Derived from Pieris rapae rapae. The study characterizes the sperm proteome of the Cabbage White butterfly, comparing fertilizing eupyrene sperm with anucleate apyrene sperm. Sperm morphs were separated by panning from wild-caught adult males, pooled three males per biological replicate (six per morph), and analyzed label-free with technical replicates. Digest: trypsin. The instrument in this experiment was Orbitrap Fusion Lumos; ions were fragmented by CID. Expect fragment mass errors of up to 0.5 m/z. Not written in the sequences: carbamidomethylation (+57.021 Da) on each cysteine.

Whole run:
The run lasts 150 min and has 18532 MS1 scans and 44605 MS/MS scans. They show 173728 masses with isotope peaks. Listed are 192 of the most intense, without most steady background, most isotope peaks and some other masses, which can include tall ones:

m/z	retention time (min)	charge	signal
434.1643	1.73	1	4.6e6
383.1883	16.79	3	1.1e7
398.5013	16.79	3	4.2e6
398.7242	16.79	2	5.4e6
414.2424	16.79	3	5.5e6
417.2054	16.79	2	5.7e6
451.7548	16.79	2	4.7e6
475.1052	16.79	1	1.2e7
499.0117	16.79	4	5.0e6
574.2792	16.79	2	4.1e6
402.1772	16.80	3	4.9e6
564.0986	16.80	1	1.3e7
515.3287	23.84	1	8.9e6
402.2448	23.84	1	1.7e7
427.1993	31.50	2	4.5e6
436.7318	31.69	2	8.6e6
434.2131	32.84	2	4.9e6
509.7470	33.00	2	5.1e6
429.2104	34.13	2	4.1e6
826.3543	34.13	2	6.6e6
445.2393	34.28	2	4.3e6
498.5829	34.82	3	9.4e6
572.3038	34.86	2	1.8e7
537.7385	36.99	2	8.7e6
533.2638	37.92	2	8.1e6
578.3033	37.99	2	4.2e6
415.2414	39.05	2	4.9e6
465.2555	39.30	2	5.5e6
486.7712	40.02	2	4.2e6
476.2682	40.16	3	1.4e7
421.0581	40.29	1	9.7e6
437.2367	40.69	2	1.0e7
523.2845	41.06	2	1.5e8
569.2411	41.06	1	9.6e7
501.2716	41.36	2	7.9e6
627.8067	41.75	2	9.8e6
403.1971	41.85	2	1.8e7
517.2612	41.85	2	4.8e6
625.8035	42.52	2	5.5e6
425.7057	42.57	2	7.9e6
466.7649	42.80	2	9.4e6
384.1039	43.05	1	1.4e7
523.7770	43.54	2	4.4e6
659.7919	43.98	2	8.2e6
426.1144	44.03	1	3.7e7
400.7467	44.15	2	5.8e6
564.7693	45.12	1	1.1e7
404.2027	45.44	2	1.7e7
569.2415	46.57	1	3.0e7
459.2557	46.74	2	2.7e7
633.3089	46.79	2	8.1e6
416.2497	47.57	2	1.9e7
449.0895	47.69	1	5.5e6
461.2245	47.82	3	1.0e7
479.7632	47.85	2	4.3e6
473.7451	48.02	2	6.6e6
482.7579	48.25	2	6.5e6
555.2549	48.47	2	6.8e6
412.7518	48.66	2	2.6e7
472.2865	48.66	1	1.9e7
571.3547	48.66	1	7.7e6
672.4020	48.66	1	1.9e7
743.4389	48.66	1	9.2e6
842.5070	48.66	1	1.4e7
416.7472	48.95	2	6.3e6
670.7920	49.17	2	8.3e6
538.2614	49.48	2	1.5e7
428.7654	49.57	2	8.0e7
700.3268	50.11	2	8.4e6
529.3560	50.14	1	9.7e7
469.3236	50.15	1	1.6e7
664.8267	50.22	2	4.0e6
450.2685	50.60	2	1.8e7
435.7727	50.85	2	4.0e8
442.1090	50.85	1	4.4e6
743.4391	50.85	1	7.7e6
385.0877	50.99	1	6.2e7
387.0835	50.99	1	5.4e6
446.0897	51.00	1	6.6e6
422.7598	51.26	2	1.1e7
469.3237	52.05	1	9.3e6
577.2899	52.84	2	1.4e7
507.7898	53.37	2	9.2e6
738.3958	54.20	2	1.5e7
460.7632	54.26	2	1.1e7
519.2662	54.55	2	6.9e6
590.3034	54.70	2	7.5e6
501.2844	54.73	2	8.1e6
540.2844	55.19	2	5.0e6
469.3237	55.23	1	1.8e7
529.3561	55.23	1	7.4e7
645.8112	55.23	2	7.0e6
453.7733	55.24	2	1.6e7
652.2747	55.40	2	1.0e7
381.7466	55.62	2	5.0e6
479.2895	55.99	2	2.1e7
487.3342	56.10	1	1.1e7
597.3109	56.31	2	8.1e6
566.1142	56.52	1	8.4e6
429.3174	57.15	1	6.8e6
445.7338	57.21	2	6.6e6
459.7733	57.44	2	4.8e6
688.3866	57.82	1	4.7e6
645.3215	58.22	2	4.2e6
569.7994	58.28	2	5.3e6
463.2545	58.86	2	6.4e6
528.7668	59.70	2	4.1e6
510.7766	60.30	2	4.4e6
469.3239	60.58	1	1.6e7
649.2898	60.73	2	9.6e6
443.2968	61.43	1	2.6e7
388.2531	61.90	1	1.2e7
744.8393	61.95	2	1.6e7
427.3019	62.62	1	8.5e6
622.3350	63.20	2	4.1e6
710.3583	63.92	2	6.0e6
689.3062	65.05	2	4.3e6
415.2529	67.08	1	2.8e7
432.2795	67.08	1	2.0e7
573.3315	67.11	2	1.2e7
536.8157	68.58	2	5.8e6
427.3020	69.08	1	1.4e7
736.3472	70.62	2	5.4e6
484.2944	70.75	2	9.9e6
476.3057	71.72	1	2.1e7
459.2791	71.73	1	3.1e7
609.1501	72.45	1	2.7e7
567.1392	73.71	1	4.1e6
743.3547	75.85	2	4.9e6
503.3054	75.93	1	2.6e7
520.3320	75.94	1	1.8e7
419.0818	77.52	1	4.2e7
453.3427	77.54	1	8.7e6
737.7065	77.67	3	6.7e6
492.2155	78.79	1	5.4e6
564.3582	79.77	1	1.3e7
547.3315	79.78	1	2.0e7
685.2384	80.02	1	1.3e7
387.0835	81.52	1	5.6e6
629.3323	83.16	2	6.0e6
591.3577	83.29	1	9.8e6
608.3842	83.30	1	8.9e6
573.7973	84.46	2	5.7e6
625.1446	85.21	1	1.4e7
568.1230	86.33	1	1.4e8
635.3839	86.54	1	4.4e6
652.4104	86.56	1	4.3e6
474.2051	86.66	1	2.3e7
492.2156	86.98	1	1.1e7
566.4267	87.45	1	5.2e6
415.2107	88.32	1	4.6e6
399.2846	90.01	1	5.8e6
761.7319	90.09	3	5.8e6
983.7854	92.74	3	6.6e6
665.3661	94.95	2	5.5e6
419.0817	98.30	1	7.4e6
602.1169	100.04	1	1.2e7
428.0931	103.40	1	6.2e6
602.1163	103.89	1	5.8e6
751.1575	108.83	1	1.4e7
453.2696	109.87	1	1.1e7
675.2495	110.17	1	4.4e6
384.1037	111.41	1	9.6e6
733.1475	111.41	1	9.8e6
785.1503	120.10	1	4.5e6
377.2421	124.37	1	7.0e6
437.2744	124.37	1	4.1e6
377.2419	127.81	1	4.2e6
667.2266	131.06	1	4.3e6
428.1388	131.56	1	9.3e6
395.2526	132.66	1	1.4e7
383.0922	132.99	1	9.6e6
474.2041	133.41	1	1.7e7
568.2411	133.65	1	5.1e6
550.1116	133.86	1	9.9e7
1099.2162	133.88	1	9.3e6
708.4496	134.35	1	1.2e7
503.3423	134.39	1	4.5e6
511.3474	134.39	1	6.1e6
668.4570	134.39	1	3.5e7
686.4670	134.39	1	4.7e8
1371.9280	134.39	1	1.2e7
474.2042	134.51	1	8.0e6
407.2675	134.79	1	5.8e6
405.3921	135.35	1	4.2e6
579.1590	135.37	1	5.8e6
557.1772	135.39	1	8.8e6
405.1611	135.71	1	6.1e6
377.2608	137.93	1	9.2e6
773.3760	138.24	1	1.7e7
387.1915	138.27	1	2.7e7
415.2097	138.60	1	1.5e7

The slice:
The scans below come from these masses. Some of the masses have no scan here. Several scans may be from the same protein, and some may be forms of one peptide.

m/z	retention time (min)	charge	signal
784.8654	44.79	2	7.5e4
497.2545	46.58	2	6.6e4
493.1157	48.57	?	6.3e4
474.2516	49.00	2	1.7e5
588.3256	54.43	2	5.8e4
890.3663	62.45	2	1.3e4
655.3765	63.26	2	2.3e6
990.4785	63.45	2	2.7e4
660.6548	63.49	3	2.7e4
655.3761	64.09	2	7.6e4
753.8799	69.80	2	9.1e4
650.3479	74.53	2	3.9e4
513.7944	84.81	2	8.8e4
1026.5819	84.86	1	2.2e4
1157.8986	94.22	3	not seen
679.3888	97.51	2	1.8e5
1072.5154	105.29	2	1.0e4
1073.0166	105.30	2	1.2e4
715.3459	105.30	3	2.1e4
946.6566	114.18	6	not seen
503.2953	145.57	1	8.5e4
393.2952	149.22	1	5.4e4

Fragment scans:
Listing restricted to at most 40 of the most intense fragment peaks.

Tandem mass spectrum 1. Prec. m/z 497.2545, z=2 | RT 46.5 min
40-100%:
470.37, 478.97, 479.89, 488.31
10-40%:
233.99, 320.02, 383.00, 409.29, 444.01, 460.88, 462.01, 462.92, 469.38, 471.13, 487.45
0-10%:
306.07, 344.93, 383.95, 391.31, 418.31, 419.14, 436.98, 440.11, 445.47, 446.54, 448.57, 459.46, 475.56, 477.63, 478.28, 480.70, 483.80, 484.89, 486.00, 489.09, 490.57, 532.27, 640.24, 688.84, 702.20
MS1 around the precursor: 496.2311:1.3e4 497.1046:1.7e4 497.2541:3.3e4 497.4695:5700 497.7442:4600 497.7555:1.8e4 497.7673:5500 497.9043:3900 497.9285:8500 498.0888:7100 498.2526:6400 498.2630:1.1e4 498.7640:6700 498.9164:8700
Ion assignments:
- y2, 306.07
- y7(2+), 418.31
- y3, 419.14
- b5 or y8(2+), 462.01
- precursor-H2O(2+), 488.31
- y4, 532.27
Putative IDs:
1. ASSSELIMR, 95%
From: 2-oxoglutarate dehydrogenase complex component E1 (PIBRA_LOCUS3741, A0A9P0TC61, Pieris brassicae)

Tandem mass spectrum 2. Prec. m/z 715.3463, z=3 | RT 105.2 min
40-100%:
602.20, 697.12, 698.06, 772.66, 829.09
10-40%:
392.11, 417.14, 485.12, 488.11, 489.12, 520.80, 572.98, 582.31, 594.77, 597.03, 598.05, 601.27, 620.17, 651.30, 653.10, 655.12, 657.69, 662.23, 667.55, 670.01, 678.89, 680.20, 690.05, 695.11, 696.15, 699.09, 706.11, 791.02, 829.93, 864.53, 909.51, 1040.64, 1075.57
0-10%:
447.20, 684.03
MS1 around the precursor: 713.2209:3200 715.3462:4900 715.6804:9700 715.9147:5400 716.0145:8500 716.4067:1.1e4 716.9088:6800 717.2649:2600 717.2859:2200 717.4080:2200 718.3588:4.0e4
Ion assignments:
- y3, 417.14
- y4, 488.11
- y4 isotope, 489.12
- b10(2+), 594.77
- y5, 601.27
- b11(2+), 651.30
- y11(2+), 657.69
- b13(2+), 772.66
- b14(2+), 829.09
- b15(2+), 864.53
- y16(2+), 909.51
Putative IDs:
1. YYGGNEFIDEIEILAQNR, 90%
From: Serine hydroxymethyltransferase (PIBRA_LOCUS883, A0A9P0WZE2, Pieris brassicae)

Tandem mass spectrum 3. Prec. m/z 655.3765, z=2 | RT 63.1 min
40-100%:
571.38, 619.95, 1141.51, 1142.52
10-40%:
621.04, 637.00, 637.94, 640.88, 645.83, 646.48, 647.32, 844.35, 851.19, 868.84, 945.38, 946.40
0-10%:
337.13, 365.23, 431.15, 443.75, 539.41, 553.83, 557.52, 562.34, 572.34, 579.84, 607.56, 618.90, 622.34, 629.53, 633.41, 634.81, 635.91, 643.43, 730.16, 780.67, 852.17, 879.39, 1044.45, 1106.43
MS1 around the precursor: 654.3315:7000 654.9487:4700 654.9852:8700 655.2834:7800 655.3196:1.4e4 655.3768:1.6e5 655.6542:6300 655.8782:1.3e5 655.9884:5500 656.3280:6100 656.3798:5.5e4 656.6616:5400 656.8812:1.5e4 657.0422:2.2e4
Ion assignments:
- a4, 337.13
- b4, 365.23
- y4, 431.15
- y11(2+), 571.38
- y12(2+), 619.95
- y6, 643.43
- precursor-H2O(2+), 646.48
- y8, 844.35
- b9, 879.39
- y9, 945.38
- y9 isotope, 946.40
- y10, 1044.45
- b11, 1106.43
- y11, 1141.51
- y11 isotope, 1142.52
Putative IDs:
1. APPVTNSLVNLGK, 99%
From: Uncharacterized protein (PIBRA_LOCUS139, A0A9P0WSL9, Pieris brassicae)

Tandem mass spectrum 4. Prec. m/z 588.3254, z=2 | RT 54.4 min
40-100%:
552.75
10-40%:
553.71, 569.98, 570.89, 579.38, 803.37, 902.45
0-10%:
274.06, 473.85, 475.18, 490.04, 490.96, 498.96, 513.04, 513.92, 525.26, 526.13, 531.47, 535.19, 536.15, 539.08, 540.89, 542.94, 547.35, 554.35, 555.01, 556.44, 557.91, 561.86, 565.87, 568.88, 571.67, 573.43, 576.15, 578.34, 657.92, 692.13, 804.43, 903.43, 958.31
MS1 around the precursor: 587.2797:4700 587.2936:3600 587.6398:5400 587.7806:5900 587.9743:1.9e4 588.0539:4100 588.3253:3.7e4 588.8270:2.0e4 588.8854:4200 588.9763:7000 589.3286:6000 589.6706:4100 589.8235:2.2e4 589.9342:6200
Ion assignments:
- b2, 274.06
- precursor-H2O(2+), 579.38
- y8, 803.37
- y8 isotope, 804.43
- y9, 902.45
- y9 isotope, 903.43
- b9, 958.31
Putative IDs:
1. LCVTSNVALAK, 98%
From: Transferrin (PIBRA_LOCUS13570, A0A9P0TUW1, Pieris brassicae)

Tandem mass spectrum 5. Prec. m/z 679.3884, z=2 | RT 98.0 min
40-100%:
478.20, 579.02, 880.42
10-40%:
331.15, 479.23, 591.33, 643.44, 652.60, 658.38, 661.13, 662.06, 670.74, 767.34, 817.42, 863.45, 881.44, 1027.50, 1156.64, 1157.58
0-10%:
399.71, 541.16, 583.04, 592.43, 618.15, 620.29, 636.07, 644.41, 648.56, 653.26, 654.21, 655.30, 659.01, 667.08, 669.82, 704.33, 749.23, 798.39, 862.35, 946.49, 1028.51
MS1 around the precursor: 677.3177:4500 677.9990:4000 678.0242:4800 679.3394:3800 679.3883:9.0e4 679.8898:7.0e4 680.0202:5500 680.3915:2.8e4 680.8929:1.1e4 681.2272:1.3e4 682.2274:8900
Ion assignments:
- y3, 331.15
- y4, 478.20
- y4 isotope, 479.23
- b5, 541.16
- y10(2+), 579.02
- y5, 591.33
- y5 isotope, 592.43
- b6, 654.21
- y6, 704.33
- b7-H2O, 749.23
- b7, 767.34
- y7, 817.42
- b8-H2O, 862.35
- b8-NH3, 863.45
- b8, 880.42
- b8 isotope, 881.44
- y8, 946.49
- b9, 1027.50
- b9 isotope, 1028.51
- y10, 1156.64
- y10 isotope, 1157.58
Putative IDs:
1. SNPIELLIFPSK, 99%
From: Uncharacterized protein (PIBRA_LOCUS139, A0A9P0WSL9, Pieris brassicae)

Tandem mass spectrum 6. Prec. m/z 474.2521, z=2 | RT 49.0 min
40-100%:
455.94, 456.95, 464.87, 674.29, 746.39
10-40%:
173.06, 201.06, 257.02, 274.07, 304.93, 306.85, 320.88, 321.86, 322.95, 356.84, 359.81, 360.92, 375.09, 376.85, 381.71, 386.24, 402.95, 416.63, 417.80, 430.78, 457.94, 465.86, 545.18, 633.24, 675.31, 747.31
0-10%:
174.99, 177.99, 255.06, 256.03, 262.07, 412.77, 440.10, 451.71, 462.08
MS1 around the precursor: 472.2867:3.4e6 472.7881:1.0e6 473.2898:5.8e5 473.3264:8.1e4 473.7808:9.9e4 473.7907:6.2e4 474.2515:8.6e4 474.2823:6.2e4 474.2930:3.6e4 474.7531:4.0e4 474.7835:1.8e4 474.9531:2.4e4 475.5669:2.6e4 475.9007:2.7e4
Ion assignments:
- y1, 174.99
- y2, 262.07
- b2, 274.07
- y3 or a3, 375.09
- b3, 402.95
- y7(2+), 417.80
- precursor-H2O(2+), 464.87
- y5, 545.18
- y6, 674.29
- y6 isotope, 675.31
Putative IDs:
1. LCEGLISR, 90%
From: Serine hydroxymethyltransferase (PIBRA_LOCUS883, A0A9P0WZE2, Pieris brassicae)

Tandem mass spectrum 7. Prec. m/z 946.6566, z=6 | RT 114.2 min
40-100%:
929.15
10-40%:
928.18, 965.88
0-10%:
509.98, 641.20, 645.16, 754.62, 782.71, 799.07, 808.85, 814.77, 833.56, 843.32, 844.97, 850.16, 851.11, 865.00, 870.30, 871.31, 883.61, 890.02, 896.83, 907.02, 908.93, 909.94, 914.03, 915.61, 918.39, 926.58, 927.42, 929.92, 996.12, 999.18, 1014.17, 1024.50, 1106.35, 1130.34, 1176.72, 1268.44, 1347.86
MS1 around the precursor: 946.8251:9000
Ion assignments: no ion series assigned
Putative IDs: not identified

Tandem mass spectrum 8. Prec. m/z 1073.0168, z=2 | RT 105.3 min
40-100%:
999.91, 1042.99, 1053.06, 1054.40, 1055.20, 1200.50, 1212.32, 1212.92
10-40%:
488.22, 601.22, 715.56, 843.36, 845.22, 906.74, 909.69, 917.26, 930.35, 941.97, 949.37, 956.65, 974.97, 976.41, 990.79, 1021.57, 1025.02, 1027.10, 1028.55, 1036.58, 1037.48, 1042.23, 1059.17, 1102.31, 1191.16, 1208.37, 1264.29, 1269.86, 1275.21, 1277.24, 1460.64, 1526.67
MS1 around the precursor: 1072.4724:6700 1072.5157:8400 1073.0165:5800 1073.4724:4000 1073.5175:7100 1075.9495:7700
Ion assignments:
- y4, 488.22
- y5, 601.22
- y7, 843.36
- y16(2+), 909.69
- y17(2+), 990.79
- b9-NH3, 1042.23
- y10, 1200.50
- y12, 1460.64
Putative IDs:
1. YYGGNEFIDEIEILAQNR at M+1, 99%
From: Serine hydroxymethyltransferase (PIBRA_LOCUS883, A0A9P0WZE2, Pieris brassicae)

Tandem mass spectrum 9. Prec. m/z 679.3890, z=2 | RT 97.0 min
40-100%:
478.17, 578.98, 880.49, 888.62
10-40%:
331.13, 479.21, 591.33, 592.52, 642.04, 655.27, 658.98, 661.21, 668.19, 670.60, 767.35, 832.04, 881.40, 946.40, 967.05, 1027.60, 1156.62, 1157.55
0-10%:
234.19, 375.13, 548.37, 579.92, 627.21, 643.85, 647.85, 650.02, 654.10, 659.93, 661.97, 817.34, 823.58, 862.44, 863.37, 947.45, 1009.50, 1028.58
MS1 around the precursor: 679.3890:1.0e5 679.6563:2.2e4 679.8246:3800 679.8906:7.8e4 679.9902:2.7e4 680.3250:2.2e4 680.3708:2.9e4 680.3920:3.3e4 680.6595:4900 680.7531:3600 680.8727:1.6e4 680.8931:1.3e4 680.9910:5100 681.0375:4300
Same precursor as scan 5. The peaks in common include that scan's b9, y3, y4, y5, y7, y8, y10 and y10(2+).
Ion assignments:
- y2, 234.19
- y3, 331.13
- y4, 478.17
- y4 isotope, 479.21
- y10(2+), 578.98
- y5, 591.33
- y5 isotope, 592.52
- precursor-H2O(2+), 670.60
- b7, 767.35
- y7, 817.34
- b8-H2O, 862.44
- b8, 880.49
- b8 isotope, 881.40
- y8, 946.40
- y8 isotope, 947.45
- b9-H2O, 1009.50
- b9, 1027.60
- b9 isotope, 1028.58
- y10, 1156.62
- y10 isotope, 1157.55
Putative IDs:
1. SNPIELLIFPSK, 99%
From: Uncharacterized protein (PIBRA_LOCUS139, A0A9P0WSL9, Pieris brassicae)

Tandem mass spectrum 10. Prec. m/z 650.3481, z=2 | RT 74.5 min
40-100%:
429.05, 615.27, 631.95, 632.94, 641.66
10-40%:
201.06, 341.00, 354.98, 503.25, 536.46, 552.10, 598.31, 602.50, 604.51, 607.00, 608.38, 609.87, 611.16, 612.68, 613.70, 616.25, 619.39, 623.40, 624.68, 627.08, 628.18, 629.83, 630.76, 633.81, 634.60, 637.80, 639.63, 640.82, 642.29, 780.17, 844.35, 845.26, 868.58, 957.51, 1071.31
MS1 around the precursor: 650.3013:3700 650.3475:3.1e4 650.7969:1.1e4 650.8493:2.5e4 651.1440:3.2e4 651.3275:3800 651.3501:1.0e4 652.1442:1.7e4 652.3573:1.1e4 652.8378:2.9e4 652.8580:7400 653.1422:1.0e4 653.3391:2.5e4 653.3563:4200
Ion assignments:
- a2, 201.06
- y4, 503.25
- y9(2+), 536.46
- b5-H2O, 552.10
- y5-H2O, 598.31
- precursor-H2O(2+), 641.66
- b7-NH3, 780.17
- y7, 844.35
- y7 isotope, 845.26
- y8, 957.51
- y9, 1071.31
Putative IDs:
1. DLNINNLDQLK, 99%
From: Transferrin (PIBRA_LOCUS13570, A0A9P0TUW1, Pieris brassicae)

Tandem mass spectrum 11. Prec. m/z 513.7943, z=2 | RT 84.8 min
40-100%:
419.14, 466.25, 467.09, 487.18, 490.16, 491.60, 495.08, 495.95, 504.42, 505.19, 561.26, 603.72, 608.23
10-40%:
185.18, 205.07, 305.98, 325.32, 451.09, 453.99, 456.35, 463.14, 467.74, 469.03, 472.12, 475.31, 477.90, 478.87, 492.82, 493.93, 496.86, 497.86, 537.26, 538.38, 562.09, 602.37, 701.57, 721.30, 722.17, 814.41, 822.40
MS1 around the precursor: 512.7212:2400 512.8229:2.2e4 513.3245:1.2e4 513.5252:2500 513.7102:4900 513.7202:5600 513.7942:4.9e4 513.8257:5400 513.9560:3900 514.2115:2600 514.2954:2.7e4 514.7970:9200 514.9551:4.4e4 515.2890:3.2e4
Ion assignments:
- a2, 185.18
- y2, 205.07
- y3, 305.98
- y4, 419.14
- b5, 466.25
- y5-H2O, 472.12
- y5, 490.16
- precursor-H2O(2+), 504.42
- b6, 537.26
- b6 isotope, 538.38
- y6, 561.26
- y6 isotope, 562.09
- b7, 608.23
- b8, 721.30
- b8 isotope, 722.17
- y9, 814.41
- b9, 822.40
Putative IDs:
1. VLPGVAALTDA, 99%
From: Phosphoglycerate kinase (PIBRA_LOCUS3460, A0A9P0X7A7, Pieris brassicae)

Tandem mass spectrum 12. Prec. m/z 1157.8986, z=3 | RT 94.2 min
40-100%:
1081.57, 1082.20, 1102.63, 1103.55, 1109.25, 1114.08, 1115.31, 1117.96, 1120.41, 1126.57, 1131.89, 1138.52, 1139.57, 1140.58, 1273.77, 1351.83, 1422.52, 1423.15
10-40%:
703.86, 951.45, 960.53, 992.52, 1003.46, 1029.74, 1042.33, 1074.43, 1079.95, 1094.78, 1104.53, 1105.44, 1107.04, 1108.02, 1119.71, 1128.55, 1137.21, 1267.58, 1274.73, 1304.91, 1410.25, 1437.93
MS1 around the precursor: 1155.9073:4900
Ion assignments:
- y9, 951.45
- y30(3+), 1082.20
- b10, 1138.52
- b10 isotope, 1139.57
- y12-NH3, 1267.58
- y24(2+), 1273.77
- y26(2+), 1351.83
Putative IDs:
1. LNPEEWGVNVQPYSGSPANFAVYTGVVEPHGR at M+1, 55%
2. another sequence or form, 45%
From: Serine hydroxymethyltransferase (PIBRA_LOCUS883, A0A9P0WZE2, Pieris brassicae), if the peptide is right

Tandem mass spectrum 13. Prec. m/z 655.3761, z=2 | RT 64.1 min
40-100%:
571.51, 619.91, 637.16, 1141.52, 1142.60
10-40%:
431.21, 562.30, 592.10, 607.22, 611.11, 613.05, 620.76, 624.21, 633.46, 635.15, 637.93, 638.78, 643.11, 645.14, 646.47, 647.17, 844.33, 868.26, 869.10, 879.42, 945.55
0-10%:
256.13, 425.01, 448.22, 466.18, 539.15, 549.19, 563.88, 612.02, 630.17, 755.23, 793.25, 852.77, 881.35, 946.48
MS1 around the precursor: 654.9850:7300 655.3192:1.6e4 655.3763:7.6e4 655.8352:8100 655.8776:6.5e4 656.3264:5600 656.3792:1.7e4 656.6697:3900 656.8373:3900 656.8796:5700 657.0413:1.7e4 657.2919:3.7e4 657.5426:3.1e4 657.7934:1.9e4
Same precursor as scan 3. Shared peaks include that scan's b9, y4, y6, y8, y9, y11, y11(2+) and y12(2+).
Ion assignments:
- y4, 431.21
- b5-H2O, 448.22
- b5, 466.18
- b6-H2O or y11-H2O(2+), 562.30
- y11(2+), 571.51
- y12(2+), 619.91
- y6, 643.11
- precursor-H2O(2+), 646.47
- y8, 844.33
- b9, 879.42
- y9, 945.55
- y9 isotope, 946.48
- y11, 1141.52
- y11 isotope, 1142.60
Putative IDs:
1. APPVTNSLVNLGK, 99%
From: Uncharacterized protein (PIBRA_LOCUS139, A0A9P0WSL9, Pieris brassicae)

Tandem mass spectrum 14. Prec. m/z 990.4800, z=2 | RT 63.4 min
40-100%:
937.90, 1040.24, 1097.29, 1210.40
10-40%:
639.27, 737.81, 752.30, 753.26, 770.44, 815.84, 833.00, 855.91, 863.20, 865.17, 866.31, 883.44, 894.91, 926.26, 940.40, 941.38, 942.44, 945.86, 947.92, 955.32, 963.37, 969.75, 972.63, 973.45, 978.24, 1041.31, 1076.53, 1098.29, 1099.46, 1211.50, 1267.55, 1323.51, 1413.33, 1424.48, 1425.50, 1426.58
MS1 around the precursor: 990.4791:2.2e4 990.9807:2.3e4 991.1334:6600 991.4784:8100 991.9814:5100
Ion assignments:
- b8-H2O or y5, 639.27
- b9-H2O, 752.30
- b9-H2O isotope, 753.26
- b9, 770.44
- b10, 883.44
- y8, 926.26
- b11, 940.40
- b11 isotope, 941.38
- y10, 1040.24
- y10 isotope, 1041.31
- y11, 1097.29
- y11 isotope, 1098.29
- y12, 1210.40
- y12 isotope, 1211.50
- y13, 1323.51
- y14, 1424.48
- y14 isotope, 1425.50
Putative IDs:
1. ATAAGAITIIGGGDTATCCAK, 90%
From: Phosphoglycerate kinase (PIBRA_LOCUS3460, A0A9P0X7A7, Pieris brassicae)

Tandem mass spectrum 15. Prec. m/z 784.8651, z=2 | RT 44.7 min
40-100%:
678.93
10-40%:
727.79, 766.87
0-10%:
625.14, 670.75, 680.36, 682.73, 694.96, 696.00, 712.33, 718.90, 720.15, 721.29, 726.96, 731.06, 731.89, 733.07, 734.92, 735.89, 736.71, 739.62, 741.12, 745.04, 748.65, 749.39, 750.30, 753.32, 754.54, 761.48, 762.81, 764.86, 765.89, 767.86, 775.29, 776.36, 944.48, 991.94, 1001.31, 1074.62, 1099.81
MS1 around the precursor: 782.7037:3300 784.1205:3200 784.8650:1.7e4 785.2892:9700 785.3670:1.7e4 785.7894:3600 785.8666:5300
Ion assignments:
- b6, 625.14
- y12(2+), 678.93
- b8-H2O, 775.29
- y8, 944.48
- y9, 1001.31
Putative IDs:
1. VLPEEGPACENPEK, 90%
From: a variant or close relative of 2-oxoglutarate dehydrogenase complex component E1 (PIBRA_LOCUS3741, A0A9P0TC61, Pieris brassicae)

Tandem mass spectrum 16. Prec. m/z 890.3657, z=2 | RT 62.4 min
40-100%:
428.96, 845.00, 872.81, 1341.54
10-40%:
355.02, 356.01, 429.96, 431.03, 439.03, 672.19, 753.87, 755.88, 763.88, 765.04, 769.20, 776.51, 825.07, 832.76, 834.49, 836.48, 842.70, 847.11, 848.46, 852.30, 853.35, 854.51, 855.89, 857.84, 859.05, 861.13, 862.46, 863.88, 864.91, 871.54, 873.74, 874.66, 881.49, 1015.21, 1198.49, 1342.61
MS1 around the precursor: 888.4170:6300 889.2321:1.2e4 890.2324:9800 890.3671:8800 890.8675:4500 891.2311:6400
Ion assignments:
- b3, 439.03
- b6, 765.04
- y8, 852.30
- y8 isotope, 853.35
- precursor-H2O(2+), 881.49
- b8 or y9, 1015.21
- y12, 1341.54
- y12 isotope, 1342.61
Putative IDs:
1. CDYPDNYSGYEGALR, 90%
From: Transferrin (PIBRA_LOCUS13570, A0A9P0TUW1, Pieris brassicae)

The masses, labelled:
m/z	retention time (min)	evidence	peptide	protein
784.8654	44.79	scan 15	VLPEEGPACENPEK	a variant or close relative of 2-oxoglutarate dehydrogenase complex component E1 (A0A9P0TC61)
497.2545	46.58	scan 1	ASSSELIMR	2-oxoglutarate dehydrogenase complex component E1 (A0A9P0TC61)
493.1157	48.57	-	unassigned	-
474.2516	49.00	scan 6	LCEGLISR	Serine hydroxymethyltransferase (A0A9P0WZE2)
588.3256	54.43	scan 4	LCVTSNVALAK	Transferrin (A0A9P0TUW1)
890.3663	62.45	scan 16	CDYPDNYSGYEGALR	Transferrin (A0A9P0TUW1)
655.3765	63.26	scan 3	APPVTNSLVNLGK	Uncharacterized protein (A0A9P0WSL9)
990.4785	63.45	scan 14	ATAAGAITIIGGGDTATCCAK	Phosphoglycerate kinase (A0A9P0X7A7)
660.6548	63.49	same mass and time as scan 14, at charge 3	ATAAGAITIIGGGDTATCCAK	Phosphoglycerate kinase (A0A9P0X7A7)
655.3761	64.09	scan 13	APPVTNSLVNLGK	Uncharacterized protein (A0A9P0WSL9)
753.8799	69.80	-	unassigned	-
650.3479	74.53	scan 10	DLNINNLDQLK	Transferrin (A0A9P0TUW1)
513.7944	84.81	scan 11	VLPGVAALTDA	Phosphoglycerate kinase (A0A9P0X7A7)
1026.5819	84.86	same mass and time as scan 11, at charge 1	VLPGVAALTDA	Phosphoglycerate kinase (A0A9P0X7A7)
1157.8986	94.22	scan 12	LNPEEWGVNVQPYSGSPANFAVYTGVVEPHGR at M+1 (uncertain)	Serine hydroxymethyltransferase (A0A9P0WZE2), if the peptide is right
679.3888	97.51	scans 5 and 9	SNPIELLIFPSK	Uncharacterized protein (A0A9P0WSL9)
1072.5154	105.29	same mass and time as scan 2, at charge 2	YYGGNEFIDEIEILAQNR	Serine hydroxymethyltransferase (A0A9P0WZE2)
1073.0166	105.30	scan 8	YYGGNEFIDEIEILAQNR at M+1	Serine hydroxymethyltransferase (A0A9P0WZE2)
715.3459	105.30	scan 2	YYGGNEFIDEIEILAQNR	Serine hydroxymethyltransferase (A0A9P0WZE2)
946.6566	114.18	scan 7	unassigned	-
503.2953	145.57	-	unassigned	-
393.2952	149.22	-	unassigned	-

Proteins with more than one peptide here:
- Scans 1 and 15: 2 peptides of 2-oxoglutarate dehydrogenase complex component E1 (PIBRA_LOCUS3741, A0A9P0TC61, Pieris brassicae) or of its close relatives.
- Scans 2, 6 and 8: 2 peptides of Serine hydroxymethyltransferase (PIBRA_LOCUS883, A0A9P0WZE2, Pieris brassicae). These scans cover residues 116-133 and 371-378 of its 515 residues. Scan 12 may belong here too.
- Scans 3, 5, 9 and 13: 2 peptides of Uncharacterized protein (PIBRA_LOCUS139, A0A9P0WSL9, Pieris brassicae). These scans cover residues 19-31 and 154-165 of its 231 residues.
- Scans 4, 10 and 16: 3 peptides of Transferrin (PIBRA_LOCUS13570, A0A9P0TUW1, Pieris brassicae). These scans cover residues 126-136, 222-236 and 382-392 of its 689 residues.
- Scans 11 and 14: 2 peptides of Phosphoglycerate kinase (PIBRA_LOCUS3460, A0A9P0X7A7, Pieris brassicae). These scans cover residues 360-380 and 405-415 of its 415 residues.